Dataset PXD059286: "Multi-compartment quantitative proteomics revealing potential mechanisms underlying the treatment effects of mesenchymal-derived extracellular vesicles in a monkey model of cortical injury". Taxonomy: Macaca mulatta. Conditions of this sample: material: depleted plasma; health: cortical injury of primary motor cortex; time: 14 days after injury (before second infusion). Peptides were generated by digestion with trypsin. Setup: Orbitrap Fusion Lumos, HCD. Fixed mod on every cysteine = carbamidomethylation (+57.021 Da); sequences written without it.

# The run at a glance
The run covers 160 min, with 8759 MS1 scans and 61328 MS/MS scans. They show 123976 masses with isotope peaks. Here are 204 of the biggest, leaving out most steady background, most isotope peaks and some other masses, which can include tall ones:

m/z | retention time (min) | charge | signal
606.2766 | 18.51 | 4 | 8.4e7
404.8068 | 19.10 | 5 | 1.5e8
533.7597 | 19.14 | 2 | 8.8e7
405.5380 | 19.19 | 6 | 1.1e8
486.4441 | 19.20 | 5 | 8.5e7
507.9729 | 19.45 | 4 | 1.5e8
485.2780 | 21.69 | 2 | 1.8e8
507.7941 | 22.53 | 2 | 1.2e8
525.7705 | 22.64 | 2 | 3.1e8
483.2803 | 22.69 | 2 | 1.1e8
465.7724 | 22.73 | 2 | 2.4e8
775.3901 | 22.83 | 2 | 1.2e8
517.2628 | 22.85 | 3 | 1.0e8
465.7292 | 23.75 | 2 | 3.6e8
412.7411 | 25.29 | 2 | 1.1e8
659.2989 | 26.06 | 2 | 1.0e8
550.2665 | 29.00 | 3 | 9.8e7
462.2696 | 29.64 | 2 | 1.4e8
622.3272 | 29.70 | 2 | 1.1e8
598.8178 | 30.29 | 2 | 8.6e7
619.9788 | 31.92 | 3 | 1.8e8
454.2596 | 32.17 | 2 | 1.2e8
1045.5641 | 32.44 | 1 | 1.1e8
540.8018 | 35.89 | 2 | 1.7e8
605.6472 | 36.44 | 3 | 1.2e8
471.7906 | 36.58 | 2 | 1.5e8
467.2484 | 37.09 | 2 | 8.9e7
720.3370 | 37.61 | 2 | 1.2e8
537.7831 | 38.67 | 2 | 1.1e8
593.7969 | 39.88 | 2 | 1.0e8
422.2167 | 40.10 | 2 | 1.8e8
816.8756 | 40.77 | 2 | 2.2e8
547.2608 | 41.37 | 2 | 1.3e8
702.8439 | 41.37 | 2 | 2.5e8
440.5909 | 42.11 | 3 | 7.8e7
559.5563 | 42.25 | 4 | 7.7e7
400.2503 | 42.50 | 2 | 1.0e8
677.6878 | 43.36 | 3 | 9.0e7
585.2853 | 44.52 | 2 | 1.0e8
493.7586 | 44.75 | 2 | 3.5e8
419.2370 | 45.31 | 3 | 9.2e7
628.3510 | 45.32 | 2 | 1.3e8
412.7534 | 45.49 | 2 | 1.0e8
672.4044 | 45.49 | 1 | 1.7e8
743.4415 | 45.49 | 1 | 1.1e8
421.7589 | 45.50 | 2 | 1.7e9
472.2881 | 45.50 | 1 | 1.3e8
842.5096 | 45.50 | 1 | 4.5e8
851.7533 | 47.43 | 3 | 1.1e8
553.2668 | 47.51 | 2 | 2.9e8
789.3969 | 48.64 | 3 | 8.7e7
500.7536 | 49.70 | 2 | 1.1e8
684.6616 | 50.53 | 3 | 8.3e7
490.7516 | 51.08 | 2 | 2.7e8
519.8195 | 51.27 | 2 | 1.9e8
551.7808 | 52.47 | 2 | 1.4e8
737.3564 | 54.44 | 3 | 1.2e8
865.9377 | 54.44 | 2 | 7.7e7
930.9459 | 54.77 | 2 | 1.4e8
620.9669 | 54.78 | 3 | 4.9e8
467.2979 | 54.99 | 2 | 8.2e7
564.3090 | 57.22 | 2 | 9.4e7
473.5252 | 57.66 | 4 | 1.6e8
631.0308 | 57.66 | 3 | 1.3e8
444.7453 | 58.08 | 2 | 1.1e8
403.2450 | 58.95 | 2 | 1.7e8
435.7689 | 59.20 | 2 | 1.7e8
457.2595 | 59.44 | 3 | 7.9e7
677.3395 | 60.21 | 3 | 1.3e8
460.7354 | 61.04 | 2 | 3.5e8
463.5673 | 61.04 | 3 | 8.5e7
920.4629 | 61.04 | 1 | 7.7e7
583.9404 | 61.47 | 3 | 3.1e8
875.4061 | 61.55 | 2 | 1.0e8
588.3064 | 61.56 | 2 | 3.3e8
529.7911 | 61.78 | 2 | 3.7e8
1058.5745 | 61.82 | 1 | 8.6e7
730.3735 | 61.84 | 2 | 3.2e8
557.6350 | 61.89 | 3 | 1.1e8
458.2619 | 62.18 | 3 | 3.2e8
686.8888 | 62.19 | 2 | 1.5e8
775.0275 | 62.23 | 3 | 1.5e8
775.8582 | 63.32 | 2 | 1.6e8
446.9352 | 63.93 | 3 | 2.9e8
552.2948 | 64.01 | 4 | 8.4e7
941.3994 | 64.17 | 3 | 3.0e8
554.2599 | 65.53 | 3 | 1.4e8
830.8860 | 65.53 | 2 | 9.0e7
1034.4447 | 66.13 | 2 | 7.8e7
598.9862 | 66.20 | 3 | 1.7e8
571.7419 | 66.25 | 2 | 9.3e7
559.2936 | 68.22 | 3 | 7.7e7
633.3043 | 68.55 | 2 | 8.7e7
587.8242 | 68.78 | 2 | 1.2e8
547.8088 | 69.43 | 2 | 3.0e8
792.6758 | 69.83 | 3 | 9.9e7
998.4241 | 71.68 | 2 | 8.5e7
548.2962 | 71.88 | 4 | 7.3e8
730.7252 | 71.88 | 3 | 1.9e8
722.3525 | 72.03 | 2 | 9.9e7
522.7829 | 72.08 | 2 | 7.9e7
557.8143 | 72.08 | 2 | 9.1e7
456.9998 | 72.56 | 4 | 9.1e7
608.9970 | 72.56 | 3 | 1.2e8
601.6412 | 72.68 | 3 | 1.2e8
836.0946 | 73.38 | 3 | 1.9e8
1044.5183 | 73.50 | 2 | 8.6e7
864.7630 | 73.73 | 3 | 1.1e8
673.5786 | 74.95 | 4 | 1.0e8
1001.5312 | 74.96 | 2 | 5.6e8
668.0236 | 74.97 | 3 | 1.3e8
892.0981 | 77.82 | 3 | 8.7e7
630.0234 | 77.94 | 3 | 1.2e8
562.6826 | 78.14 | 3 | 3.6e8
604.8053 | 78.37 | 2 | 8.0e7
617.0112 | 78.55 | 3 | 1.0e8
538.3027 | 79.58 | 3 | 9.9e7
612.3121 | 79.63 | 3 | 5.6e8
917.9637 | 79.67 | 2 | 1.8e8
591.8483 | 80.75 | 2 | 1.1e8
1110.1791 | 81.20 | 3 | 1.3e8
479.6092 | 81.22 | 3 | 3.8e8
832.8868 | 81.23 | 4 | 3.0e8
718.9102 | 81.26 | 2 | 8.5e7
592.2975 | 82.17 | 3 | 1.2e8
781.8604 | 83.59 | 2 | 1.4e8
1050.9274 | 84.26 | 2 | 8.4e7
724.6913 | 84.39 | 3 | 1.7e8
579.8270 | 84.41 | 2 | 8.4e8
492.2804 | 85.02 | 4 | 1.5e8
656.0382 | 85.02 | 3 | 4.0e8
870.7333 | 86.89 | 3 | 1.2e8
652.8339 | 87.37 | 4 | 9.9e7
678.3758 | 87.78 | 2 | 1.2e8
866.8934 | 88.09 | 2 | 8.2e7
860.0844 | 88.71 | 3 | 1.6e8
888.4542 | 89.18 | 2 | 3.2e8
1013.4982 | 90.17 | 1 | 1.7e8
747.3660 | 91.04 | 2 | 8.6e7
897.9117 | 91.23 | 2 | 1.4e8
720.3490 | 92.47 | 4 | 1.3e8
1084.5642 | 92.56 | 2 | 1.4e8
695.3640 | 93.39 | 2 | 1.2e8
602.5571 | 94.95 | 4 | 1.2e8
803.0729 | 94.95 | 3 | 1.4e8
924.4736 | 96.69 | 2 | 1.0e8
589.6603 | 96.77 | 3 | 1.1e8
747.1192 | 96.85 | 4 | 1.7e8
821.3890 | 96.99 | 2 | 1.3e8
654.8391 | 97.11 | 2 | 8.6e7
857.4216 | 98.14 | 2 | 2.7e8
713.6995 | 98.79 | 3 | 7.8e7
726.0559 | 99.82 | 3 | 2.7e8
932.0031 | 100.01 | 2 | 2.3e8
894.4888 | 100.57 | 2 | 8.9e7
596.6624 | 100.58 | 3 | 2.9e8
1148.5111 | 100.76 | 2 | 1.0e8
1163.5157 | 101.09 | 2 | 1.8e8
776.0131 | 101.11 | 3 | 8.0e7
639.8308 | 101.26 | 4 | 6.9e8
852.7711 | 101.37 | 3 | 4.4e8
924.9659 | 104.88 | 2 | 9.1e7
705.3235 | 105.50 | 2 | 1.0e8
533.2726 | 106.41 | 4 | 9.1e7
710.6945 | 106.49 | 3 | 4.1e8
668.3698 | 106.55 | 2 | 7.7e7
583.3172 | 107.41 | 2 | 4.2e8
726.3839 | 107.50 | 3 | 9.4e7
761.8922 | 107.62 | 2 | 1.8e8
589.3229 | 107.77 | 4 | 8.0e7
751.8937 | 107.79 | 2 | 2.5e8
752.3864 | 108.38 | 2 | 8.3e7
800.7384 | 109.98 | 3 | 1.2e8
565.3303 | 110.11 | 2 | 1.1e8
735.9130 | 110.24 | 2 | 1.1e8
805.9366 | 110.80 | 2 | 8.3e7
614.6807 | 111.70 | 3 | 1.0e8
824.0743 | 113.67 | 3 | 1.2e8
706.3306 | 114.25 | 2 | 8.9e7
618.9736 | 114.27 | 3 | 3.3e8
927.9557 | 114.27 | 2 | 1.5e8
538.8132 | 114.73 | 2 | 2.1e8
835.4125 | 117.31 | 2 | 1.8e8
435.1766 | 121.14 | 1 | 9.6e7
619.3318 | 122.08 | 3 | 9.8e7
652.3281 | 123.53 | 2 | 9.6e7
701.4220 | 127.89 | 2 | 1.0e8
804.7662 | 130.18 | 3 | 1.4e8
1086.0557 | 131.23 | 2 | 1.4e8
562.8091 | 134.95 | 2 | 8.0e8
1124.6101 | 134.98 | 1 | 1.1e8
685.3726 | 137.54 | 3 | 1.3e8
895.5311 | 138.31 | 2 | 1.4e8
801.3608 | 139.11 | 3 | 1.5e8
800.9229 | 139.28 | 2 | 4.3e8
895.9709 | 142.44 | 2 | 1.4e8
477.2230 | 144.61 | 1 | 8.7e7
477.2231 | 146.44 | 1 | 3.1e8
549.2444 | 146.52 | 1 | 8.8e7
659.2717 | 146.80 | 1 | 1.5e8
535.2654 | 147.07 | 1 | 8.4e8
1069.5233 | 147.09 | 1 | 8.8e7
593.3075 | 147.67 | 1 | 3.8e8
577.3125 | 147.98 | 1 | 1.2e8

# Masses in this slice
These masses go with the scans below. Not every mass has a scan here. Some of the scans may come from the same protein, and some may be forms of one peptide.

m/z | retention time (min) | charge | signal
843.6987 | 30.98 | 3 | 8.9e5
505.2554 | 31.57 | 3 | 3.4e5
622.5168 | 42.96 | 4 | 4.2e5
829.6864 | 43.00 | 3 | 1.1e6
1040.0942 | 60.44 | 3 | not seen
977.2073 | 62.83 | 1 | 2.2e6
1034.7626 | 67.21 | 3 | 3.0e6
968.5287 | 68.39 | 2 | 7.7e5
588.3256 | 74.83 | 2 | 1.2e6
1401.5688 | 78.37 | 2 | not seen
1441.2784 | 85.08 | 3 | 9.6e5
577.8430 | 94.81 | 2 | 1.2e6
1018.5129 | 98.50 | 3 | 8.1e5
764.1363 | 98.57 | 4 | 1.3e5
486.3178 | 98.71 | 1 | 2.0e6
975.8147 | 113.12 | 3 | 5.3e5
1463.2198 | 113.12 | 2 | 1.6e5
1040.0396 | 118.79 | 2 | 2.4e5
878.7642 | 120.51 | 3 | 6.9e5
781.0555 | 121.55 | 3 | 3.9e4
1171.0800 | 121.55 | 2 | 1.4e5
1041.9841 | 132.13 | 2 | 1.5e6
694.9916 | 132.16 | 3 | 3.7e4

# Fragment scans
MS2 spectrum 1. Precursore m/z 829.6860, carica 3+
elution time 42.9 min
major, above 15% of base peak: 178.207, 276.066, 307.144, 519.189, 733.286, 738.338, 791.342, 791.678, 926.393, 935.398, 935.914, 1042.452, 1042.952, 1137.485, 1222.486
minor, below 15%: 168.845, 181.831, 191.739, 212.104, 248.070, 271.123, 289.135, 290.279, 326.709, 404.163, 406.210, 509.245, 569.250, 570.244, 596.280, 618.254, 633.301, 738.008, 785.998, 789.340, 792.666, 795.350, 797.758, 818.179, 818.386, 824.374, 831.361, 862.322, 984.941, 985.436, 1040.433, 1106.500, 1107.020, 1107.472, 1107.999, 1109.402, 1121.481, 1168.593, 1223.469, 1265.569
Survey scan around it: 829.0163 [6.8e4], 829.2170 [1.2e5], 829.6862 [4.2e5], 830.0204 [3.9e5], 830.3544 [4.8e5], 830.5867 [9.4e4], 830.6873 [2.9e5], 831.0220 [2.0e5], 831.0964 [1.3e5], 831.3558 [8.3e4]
Match: DCKDVDECSLKPNMCGTAVCK
Match confidence: confident
Protein: Vitamin K-dependent protein S (PROS1, Q28520)
What each peak is: 212.104: int(PN) | 248.070: a(2) | 276.066: b(2) | 289.135: y(2)-H2O | 307.144: y(2) | 404.163: b(3) | 406.210: y(3) | 519.189: b(4) | 569.250: y(10)^2+ | 618.254: b(5) | 633.301: y(11)^2+ | 733.286: b(6) | 738.008: y(19)^3+ | 738.338: y(19)^3+ iso1 | 791.342: y(20)^3+ | 791.678: y(20)^3+ iso1 | 795.350: y(7) | 862.322: b(7) | 926.393: y(8) | 935.398: y(16)^2+ | 984.941: y(17)^2+ | 985.436: y(17)^2+ iso1 | 1040.433: y(9) | 1042.452: y(18)^2+ | 1042.952: y(18)^2+ iso1 | 1106.500: y(19)^2+ | 1109.402: b(9) | 1137.485: y(10) | 1222.486: b(10) | 1265.569: y(11)

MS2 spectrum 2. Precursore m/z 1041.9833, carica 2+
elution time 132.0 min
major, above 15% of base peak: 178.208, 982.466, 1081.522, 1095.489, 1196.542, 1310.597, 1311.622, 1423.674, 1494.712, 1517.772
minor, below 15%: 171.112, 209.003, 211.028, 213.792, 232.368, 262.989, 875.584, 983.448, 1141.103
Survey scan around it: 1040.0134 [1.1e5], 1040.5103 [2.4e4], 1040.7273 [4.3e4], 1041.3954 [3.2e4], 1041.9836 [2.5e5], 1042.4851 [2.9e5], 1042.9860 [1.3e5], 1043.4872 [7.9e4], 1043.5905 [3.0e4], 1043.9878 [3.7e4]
Match: GLSDDTALNDVRLFCCLN
Match confidence: fairly confident
Protein: Vitelline membrane outer layer protein 1 homolog (VMO1, F7HR94)
What each peak is: 171.112: b(2) | 982.466: y(7) | 1081.522: y(8) | 1196.542: y(9) | 1310.597: y(10) | 1423.674: y(11) | 1494.712: y(12) | 1517.772: b(14)

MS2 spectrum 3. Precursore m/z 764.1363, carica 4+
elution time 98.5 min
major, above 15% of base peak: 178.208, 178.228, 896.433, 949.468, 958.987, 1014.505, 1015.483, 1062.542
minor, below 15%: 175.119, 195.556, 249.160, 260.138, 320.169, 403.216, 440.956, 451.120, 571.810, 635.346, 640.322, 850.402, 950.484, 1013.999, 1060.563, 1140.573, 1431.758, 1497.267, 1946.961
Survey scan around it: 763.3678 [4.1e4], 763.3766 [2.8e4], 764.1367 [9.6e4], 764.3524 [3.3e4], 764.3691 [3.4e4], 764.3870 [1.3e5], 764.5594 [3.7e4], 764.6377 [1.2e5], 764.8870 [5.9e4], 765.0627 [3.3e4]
Match: (ac)-AQKPPACTLQPECVQQLLVCSQEAKK
Match confidence: fairly confident
Protein: Cytidine deaminase (CDA, A0A5F8AKG9)
What each peak is: 635.346: b(6) | 850.402: y(7) | 896.433: b(8) | 949.468: y(8) | 950.484: y(16)-NH3^2+ | 958.987: y(16)^2+ | 1013.999: y(17)-H2O^2+ | 1014.505: y(17)-NH3^2+ | 1062.542: y(9) | 1431.758: y(12)

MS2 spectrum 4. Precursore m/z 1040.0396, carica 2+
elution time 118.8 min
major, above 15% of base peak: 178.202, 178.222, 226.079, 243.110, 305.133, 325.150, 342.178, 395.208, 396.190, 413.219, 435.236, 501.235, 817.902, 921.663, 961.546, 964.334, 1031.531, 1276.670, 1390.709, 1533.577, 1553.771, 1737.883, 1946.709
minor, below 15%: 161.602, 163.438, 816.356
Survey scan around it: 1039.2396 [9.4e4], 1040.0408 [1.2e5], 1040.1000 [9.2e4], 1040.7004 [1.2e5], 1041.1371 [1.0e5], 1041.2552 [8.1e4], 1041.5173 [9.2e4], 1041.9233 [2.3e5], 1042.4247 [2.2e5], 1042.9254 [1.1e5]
Match: QNVAIYNPSMGVSVLAPYR
Match confidence: fairly confident
Protein: Nectin-1 (NECTIN1, G7NCL1)
What each peak is: 226.079: b(2)-NH3 | 243.110: b(2) | 325.150: b(3)-NH3 | 342.178: b(3) | 395.208: b(4)-H2O | 396.190: b(4)-NH3 | 413.219: b(4) | 435.236: y(3) | 961.546: y(9) | 1031.531: precursor-NH3^2+ | 1276.670: y(12) | 1390.709: y(13) | 1553.771: y(14) | 1737.883: y(16)

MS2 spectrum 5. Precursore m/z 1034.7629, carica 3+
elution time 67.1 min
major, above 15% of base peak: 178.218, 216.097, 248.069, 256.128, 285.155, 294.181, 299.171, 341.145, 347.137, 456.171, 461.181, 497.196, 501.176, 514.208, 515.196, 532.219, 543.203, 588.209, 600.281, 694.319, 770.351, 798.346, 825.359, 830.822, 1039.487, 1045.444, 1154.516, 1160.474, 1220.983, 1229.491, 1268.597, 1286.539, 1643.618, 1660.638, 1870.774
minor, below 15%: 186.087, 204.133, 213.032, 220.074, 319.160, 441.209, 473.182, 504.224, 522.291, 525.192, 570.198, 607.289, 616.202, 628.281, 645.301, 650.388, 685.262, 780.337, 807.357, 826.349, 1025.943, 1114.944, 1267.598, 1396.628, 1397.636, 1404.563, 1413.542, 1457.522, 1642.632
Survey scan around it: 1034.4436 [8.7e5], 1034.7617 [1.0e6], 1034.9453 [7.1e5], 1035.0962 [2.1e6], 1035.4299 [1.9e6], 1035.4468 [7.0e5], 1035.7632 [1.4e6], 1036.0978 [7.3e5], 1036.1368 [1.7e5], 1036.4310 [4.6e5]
Match: SCVNAIPDQCSPLPCNEDGYMSCKDGK
Match confidence: confident
Protein: Vitamin K-dependent protein S (PROS1, Q28520)
What each peak is: 186.087: int(NA) | 204.133: y(2) | 220.074: a(2) | 248.069: b(2) | 285.155: int(VNA) | 299.171: int(NAI) | 319.160: y(3) | 341.145: int(PDQ) | 347.137: b(3) | 461.181: b(4) | 473.182: int(QCSP) | 501.176: int(PDQC) | 504.224: a(5) | 514.208: b(5)-H2O | 515.196: b(5)-NH3 | 532.219: b(5) | 588.209: int(PDQCS) | 607.289: y(5) | 616.202: int(PCNED) | 628.281: b(6)-NH3 | 645.301: b(6) | 685.262: int(PDQCSP) | 694.319: y(6) | 825.359: y(7) | 830.822: y(14)^2+ | 1045.444: y(9) | 1114.944: y(19)-NH3^2+ | 1160.474: y(10) | 1220.983: y(21)-NH3^2+ | 1229.491: y(21)^2+ | 1642.632: y(14)-H2O | 1643.618: y(14)-NH3 | 1660.638: y(14) | 1870.774: y(16)

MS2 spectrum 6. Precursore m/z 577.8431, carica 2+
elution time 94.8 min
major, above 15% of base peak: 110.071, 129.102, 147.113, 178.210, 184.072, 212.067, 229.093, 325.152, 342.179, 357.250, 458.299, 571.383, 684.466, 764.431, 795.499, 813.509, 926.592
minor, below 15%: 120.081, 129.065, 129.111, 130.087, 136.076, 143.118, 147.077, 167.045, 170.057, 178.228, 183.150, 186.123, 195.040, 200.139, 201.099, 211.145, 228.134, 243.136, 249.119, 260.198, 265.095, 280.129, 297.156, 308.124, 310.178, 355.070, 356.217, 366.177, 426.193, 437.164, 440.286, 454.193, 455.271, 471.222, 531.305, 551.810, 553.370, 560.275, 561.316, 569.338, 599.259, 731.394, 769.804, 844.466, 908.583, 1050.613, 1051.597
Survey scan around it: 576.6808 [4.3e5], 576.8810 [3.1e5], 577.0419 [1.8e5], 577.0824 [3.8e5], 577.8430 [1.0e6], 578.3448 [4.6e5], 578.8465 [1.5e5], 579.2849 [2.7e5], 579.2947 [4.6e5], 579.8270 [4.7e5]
Match: NNLELLTPLK
Match confidence: confident
Protein: Vitamin K-dependent protein S (PROS1, Q28520)
What each peak is: 129.102: y(1)-H2O | 130.087: y(1)-NH3 | 147.113: y(1) | 183.150: int(PL-CO) | 200.139: int(NL-CO) | 201.099: a(2) | 211.145: int(PL) | 212.067: b(2)-NH3 | 228.134: int(NL) | 229.093: b(2) | 243.136: int(LE) | 260.198: y(2) | 325.152: b(3)-NH3 | 342.179: b(3) | 356.217: int(LEL) | 357.250: y(3) | 440.286: y(4)-H2O | 454.193: b(4)-NH3 | 458.299: y(4) | 471.222: b(4) | 553.370: y(5)-H2O | 571.383: y(5) | 684.466: y(6) | 795.499: y(7)-H2O | 813.509: y(7) | 908.583: y(8)-H2O | 926.592: y(8)

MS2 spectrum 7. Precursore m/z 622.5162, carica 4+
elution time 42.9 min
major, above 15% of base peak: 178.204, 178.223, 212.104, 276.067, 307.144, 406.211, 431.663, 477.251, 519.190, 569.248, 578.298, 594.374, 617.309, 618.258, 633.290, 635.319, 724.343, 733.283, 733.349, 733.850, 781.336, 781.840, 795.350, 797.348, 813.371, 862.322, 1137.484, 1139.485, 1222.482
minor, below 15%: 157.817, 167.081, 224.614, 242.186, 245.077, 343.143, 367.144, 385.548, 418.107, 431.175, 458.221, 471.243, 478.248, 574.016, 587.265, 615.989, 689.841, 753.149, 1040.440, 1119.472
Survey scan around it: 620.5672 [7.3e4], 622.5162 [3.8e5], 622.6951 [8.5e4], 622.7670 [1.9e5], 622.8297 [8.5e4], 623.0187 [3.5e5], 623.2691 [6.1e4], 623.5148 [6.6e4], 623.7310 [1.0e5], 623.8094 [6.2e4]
The same neutral mass as scan 1, at another charge and at about the same time. The peaks in common include scan 1's b(10), y(2), y(3), y(7), y(9), y(10), y(10)^2+ and y(11)^2+.
Match: DCKDVDECSLKPNMCGTAVCK
Match confidence: confident
Protein: Vitamin K-dependent protein S (PROS1, Q28520)
What each peak is: 212.104: int(PN) | 242.186: int(LK) | 245.077: int(DE) | 276.067: b(2) | 307.144: y(2) | 343.143: int(PNM) | 367.144: b(6)^2+ | 406.211: y(3) | 431.663: b(7)^2+ | 471.243: int(KPNM) | 477.251: y(4) | 519.190: b(4) | 569.248: y(10)^2+ | 578.298: y(5) | 617.309: y(6)-H2O | 618.258: b(5) | 633.290: y(11)^2+ | 635.319: y(6) | 689.841: y(12)^2+ | 724.343: y(13)-H2O^2+ | 733.283: b(6) | 733.349: y(13)^2+ | 733.850: y(13)^2+ iso1 | 781.336: b(13)^2+ | 781.840: b(13)^2+ iso1 | 795.350: y(7) | 813.371: y(14)^2+ | 862.322: b(7) | 1040.440: y(9) | 1119.472: y(10)-H2O | 1137.484: y(10) | 1222.482: b(10)

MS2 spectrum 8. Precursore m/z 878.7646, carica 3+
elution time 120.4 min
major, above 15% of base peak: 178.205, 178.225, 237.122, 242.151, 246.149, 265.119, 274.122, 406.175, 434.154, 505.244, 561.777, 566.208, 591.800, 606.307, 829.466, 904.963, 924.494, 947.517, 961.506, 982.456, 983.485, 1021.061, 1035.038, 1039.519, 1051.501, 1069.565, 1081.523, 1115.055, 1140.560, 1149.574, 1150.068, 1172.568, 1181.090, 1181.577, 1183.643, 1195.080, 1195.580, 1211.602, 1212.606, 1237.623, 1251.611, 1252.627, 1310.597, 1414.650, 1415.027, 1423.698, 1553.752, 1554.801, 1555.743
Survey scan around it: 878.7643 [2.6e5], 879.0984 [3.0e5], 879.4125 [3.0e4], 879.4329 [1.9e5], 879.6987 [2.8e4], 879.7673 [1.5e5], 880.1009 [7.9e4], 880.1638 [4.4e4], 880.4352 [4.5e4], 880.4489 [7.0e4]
Compared with scan 2, this peptide measures about 551.32 Da heavier. The peaks in common include scan 2's y(7), y(8), y(10) and y(11).
Match: IQGPRGLSDDTALNDVRLFCCLN
Match confidence: confident
Protein: Vitelline membrane outer layer protein 1 homolog (VMO1, F7HR94)
What each peak is: 242.151: b(2) | 246.149: y(2) | 274.122: int(CL) | 406.175: y(3) | 434.154: int(CCL) | 561.777: b(11)-H2O^2+ | 566.208: y(4) | 606.307: b(12)^2+ | 904.963: b(17)^2+ | 924.494: b(9) | 961.506: b(18)^2+ | 982.456: y(7) | 1035.038: b(19)^2+ | 1039.519: b(10) | 1081.523: y(8) | 1115.055: b(20)^2+ | 1140.560: b(11) | 1195.080: b(21)^2+ | 1195.580: b(21)^2+ iso1 | 1211.602: b(12) | 1212.606: b(12) iso1 | 1251.611: b(22)^2+ | 1310.597: y(10) | 1423.698: y(11) | 1553.752: b(15)

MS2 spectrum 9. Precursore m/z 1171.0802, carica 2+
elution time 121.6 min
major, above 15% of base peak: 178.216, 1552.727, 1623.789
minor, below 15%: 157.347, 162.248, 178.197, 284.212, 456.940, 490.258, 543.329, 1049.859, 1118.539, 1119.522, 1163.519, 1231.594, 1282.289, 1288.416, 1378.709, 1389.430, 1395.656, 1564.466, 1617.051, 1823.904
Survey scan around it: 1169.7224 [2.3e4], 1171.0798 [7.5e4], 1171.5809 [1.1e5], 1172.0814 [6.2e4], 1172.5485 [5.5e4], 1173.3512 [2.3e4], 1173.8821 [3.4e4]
Match: GPISYSLAGTYICEATNPIGTR
Match confidence: fairly confident
Protein: Nectin-1 (NECTIN1, G7NCL1)
What each peak is: 543.329: y(5) | 1118.539: y(10) | 1231.594: y(11) | 1552.727: y(14) | 1623.789: y(15) | 1823.904: y(17)

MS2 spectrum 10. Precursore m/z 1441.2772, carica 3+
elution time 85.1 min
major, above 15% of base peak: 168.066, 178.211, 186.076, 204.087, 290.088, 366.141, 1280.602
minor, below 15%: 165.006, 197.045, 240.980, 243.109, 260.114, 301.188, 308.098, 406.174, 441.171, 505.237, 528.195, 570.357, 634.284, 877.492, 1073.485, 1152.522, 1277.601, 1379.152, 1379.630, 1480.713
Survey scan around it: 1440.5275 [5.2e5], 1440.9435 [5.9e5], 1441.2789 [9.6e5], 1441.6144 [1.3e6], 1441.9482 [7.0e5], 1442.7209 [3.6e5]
Match: no peptide assigned

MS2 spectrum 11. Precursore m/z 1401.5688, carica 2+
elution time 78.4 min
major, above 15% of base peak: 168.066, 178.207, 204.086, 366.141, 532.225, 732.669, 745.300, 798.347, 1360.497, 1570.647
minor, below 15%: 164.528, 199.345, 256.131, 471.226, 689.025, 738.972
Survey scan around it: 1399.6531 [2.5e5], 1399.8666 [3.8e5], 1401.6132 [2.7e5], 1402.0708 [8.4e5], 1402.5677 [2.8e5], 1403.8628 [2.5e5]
Compared with scan 5, this peptide measures about 300.14 Da lighter. Shared peaks include that scan's b(5). Moved by the same mass: scan 5's y(9) to 745.300 (y(6) here), y(14) to 1360.497 (y(11) here), y(16) to 1570.647 (y(13) here).
Match: SCVNAIPDQCSPLPCNEDGYMSCK
Match confidence: tentative
Protein: Vitamin K-dependent protein S (PROS1, Q28520), if the peptide is right
What each peak is: 532.225: b(5) | 745.300: y(6) | 1360.497: y(11) | 1570.647: y(13)

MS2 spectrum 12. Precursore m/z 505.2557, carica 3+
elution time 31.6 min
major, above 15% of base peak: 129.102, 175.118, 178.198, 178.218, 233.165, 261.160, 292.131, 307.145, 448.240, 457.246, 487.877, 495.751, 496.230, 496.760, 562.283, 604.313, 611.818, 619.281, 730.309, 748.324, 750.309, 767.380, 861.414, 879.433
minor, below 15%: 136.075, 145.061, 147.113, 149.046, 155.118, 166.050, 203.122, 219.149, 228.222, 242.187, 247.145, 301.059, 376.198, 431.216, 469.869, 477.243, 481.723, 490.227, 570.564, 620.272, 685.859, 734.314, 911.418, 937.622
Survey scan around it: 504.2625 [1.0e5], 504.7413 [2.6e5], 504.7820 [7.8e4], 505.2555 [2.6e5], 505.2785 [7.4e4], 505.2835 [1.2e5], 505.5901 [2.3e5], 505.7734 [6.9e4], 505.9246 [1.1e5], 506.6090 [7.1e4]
Match: SGFVMLSNKKDCK
Match confidence: confident
Protein: Vitamin K-dependent protein S (PROS1, Q28520)
What each peak is: 129.102: y(1)-H2O | 145.061: b(2) | 147.113: y(1) | 292.131: b(3) | 307.145: y(2) | 431.216: y(7)-H2O^2+ | 496.760: y(8)^2+ | 562.283: y(9)^2+ | 604.313: b(11)^2+ | 611.818: y(10)^2+ | 861.414: y(7)-H2O | 879.433: y(7)

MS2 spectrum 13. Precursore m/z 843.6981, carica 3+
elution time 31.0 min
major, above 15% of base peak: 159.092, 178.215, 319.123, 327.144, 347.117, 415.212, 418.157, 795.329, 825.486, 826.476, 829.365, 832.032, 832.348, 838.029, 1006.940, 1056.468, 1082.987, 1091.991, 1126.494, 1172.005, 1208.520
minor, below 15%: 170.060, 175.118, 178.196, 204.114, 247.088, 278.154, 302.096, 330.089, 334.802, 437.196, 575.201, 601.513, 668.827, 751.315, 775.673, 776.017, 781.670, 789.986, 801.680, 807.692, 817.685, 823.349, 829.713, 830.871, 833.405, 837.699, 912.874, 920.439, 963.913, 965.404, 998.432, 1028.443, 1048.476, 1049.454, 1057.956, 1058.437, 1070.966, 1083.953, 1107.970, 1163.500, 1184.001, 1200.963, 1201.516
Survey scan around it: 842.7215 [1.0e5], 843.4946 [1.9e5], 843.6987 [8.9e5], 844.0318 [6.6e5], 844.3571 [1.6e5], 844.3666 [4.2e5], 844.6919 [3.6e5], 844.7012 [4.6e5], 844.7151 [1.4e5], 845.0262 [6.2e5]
Match: unidentified

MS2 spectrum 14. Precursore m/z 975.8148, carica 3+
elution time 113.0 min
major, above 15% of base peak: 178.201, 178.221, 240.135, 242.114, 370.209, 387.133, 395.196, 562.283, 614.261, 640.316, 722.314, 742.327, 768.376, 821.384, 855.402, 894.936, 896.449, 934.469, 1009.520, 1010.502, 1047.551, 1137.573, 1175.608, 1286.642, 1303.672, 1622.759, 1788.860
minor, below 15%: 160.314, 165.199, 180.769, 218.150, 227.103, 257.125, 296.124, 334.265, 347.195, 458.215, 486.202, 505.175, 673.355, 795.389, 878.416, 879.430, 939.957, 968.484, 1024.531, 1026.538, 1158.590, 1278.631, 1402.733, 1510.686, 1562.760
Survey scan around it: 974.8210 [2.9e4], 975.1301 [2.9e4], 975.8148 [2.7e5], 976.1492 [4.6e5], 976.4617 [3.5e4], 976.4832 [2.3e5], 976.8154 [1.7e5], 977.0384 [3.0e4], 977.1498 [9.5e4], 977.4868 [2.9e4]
Against scan 3, the neutral mass is about 128.09 Da lighter. Moved by the same mass, divided by the ion's charge: that scan's y(7) to 722.314 (y(6) here), y(8) to 821.384 (y(7) here), y(9) to 934.469 (y(8) here), y(12) to 1303.672 (y(11) here), y(16)^2+ to 894.936 (y(15)^2+ here).
Match: (ac)-AQKPPACTLQPECVQQLLVCSQEAK
Match confidence: confident
Protein: Cytidine deaminase (CDA, A0A5F8AKG9)
What each peak is: 218.150: y(2) | 227.103: int(PE) | 242.114: b(2) | 257.125: int(QQ) | 347.195: y(3) | 370.209: b(3) | 387.133: int(PEC) | 486.202: int(PECV) | 505.175: int(CSQE) | 562.283: y(5) | 614.261: int(PECVQ) | 640.316: int(PPACTL) | 722.314: y(6) | 795.389: b(7) | 821.384: y(7) | 878.416: b(8)-H2O | 894.936: y(15)^2+ | 934.469: y(8) | 939.957: b(16)^2+ | 1009.520: b(9) | 1047.551: y(9) | 1137.573: b(10) | 1158.590: y(10)-NH3 | 1175.608: y(10) | 1278.631: y(22)^2+ | 1286.642: y(11)-NH3 | 1303.672: y(11) | 1402.733: y(12) | 1562.760: y(13) | 1622.759: b(14) | 1788.860: y(15)

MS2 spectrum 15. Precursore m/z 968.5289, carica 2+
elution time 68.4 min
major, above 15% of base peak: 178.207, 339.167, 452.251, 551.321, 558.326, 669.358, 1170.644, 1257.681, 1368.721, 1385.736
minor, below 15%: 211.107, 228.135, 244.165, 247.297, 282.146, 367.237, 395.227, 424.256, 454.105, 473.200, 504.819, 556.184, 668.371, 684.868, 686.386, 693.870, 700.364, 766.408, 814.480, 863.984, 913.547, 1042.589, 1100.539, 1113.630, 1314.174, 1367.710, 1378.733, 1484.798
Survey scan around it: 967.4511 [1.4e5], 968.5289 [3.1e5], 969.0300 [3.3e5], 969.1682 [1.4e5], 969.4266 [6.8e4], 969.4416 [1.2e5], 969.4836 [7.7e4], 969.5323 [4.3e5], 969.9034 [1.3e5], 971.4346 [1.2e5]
Match: (pyro)-QVQLVQSGAEVKQPGASVK
Match confidence: confident
Protein: a variant or close relative of Ig-like domain-containing protein (EGK_21564, G8F202)
What each peak is: 211.107: b(2) | 228.135: int(VQ) | 339.167: b(3) | 424.256: a(4) | 452.251: b(4) | 551.321: b(5) | 558.326: y(6) | 668.371: y(7)-H2O | 669.358: y(7)-NH3 | 684.868: y(14)-NH3^2+ | 686.386: y(7) | 766.408: b(7) | 814.480: y(8) | 913.547: y(9) | 1042.589: y(10) | 1113.630: y(11) | 1170.644: y(12) | 1257.681: y(13) | 1367.710: y(14)-H2O | 1368.721: y(14)-NH3 | 1378.733: b(13) | 1385.736: y(14) | 1484.798: y(15)

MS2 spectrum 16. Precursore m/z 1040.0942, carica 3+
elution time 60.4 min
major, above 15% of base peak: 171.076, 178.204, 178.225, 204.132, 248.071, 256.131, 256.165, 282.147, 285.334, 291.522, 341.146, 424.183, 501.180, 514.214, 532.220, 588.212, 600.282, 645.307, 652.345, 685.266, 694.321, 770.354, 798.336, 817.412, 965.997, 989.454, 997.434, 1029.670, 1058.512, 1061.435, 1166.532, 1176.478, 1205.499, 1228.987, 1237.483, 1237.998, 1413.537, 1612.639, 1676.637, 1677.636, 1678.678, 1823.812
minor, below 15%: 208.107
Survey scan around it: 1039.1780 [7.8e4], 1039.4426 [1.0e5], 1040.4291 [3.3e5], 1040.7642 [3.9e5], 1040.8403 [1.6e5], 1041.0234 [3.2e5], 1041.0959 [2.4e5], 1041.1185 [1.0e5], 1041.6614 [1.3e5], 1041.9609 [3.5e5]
Compared with scan 5, this peptide measures about 15.99 Da heavier. The peaks in common include that scan's b(2), b(5), b(6), y(2) and y(6). Shifted by that mass, divided by the ion's charge: that scan's y(9) to 1061.435, y(10) to 1176.478, y(14) to 1676.637, y(21)^2+ to 1237.483.
Match: SCVNAIPDQCSPLPCNEDGYM(ox)SCKDGK
Match confidence: fairly confident
Protein: Vitamin K-dependent protein S (PROS1, Q28520)
What each peak is: 204.132: y(2) | 248.071: b(2) | 341.146: int(PDQ) | 501.180: int(PDQC) | 514.214: b(5)-H2O | 532.220: b(5) | 588.212: int(PDQCS) | 645.307: b(6) | 685.266: int(PDQCSP) | 694.321: y(6) | 1061.435: y(9) | 1176.478: y(10) | 1205.499: y(21)-CH4SO^2+ | 1228.987: y(21)-NH3^2+ | 1237.483: y(21)^2+ | 1612.639: y(14)-CH4SO | 1676.637: y(14) | 1677.636: y(14) iso1

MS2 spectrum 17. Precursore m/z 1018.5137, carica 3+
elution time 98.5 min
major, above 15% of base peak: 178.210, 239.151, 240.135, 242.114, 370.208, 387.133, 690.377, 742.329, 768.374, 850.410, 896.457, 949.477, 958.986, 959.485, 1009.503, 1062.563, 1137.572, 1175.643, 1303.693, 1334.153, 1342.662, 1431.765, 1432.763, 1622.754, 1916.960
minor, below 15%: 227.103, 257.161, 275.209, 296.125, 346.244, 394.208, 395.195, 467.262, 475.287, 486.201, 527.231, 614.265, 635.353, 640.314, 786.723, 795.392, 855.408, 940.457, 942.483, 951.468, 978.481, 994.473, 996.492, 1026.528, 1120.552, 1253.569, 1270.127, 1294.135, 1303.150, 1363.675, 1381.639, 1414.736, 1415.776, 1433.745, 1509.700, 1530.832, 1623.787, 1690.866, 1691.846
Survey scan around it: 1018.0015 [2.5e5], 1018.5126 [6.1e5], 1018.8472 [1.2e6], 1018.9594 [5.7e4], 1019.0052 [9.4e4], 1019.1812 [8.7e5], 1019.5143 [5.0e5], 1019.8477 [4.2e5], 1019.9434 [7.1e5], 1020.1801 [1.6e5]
Same neutral mass as scan 3, at another charge and at about the same time. Shared peaks include scan 3's b(6), y(7), y(8), y(9), y(12) and y(16)^2+.
Match: (ac)-AQKPPACTLQPECVQQLLVCSQEAKK
Match confidence: confident
Protein: Cytidine deaminase (CDA, A0A5F8AKG9)
What each peak is: 227.103: int(PE) | 242.114: b(2) | 257.161: int(QK) | 275.209: y(2) | 346.244: y(3) | 370.208: b(3) | 387.133: int(PEC) | 467.262: b(4) | 475.287: y(4) | 486.201: int(PECV) | 527.231: int(PPACT) | 614.265: int(PECVQ) | 635.353: b(6) | 640.314: int(PPACTL) | 690.377: y(6) | 795.392: b(7) | 850.410: y(7) | 949.477: y(8) | 958.986: y(16)^2+ | 959.485: y(16)^2+ iso1 | 996.492: b(17)^2+ | 1009.503: b(9) | 1062.563: y(9) | 1120.552: b(10)-NH3 | 1137.572: b(10) | 1175.643: y(10) | 1294.135: y(22)^2+ | 1303.693: y(11) | 1334.153: y(23)-NH3^2+ | 1342.662: y(23)^2+ | 1363.675: b(12) | 1381.639: b(24)-NH3^2+ | 1414.736: y(12)-NH3 | 1431.765: y(12) | 1432.763: y(12) iso1 | 1530.832: y(13) | 1622.754: b(14) | 1690.866: y(14) | 1916.960: y(16)

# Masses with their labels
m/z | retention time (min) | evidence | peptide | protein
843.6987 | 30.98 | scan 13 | unlabelled | -
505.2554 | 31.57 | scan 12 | SGFVMLSNKKDCK | PROS1
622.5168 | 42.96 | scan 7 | DCKDVDECSLKPNMCGTAVCK | PROS1
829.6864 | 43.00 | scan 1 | DCKDVDECSLKPNMCGTAVCK | PROS1
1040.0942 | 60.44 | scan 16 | SCVNAIPDQCSPLPCNEDGYM(ox)SCKDGK | PROS1
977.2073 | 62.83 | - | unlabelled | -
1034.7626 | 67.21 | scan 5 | SCVNAIPDQCSPLPCNEDGYMSCKDGK | PROS1
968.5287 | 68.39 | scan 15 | (pyro)-QVQLVQSGAEVKQPGASVK | a variant or close relative of Ig-like domain-containing protein (G8F202)
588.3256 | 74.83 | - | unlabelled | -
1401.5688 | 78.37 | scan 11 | SCVNAIPDQCSPLPCNEDGYMSCK (uncertain) | PROS1, if the peptide is right
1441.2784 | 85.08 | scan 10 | unlabelled | -
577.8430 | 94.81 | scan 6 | NNLELLTPLK | PROS1
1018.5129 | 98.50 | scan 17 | (ac)-AQKPPACTLQPECVQQLLVCSQEAKK | CDA
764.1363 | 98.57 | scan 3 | (ac)-AQKPPACTLQPECVQQLLVCSQEAKK | CDA
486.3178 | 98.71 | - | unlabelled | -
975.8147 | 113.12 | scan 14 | (ac)-AQKPPACTLQPECVQQLLVCSQEAK | CDA
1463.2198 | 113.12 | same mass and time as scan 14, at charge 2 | (ac)-AQKPPACTLQPECVQQLLVCSQEAK | CDA
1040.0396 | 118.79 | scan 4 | QNVAIYNPSMGVSVLAPYR | NECTIN1
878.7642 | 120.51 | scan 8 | IQGPRGLSDDTALNDVRLFCCLN | VMO1
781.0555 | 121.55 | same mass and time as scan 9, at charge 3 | GPISYSLAGTYICEATNPIGTR | NECTIN1
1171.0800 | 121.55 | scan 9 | GPISYSLAGTYICEATNPIGTR | NECTIN1
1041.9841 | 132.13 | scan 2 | GLSDDTALNDVRLFCCLN | VMO1
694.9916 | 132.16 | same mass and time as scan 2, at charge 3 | GLSDDTALNDVRLFCCLN | VMO1

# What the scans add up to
- Scans 1, 5, 6, 7, 12 and 16: 4 peptides of Vitamin K-dependent protein S (PROS1, Q28520). These scans cover residues 85-111, 161-191 and 555-564 of its 649 residues. Scan 11 may belong here too.
- Scans 2 and 8: 2 peptides of Vitelline membrane outer layer protein 1 homolog (VMO1, F7HR94). These scans cover residues 180-202 of its 202 residues.
- Scans 3, 14 and 17: 2 peptides of Cytidine deaminase (CDA, A0A5F8AKG9). These scans cover residues 2-27 of its 182 residues.
- Scans 4 and 9: 2 peptides of Nectin-1 (NECTIN1, G7NCL1). These scans cover residues 79-97 and 307-328 of its 519 residues.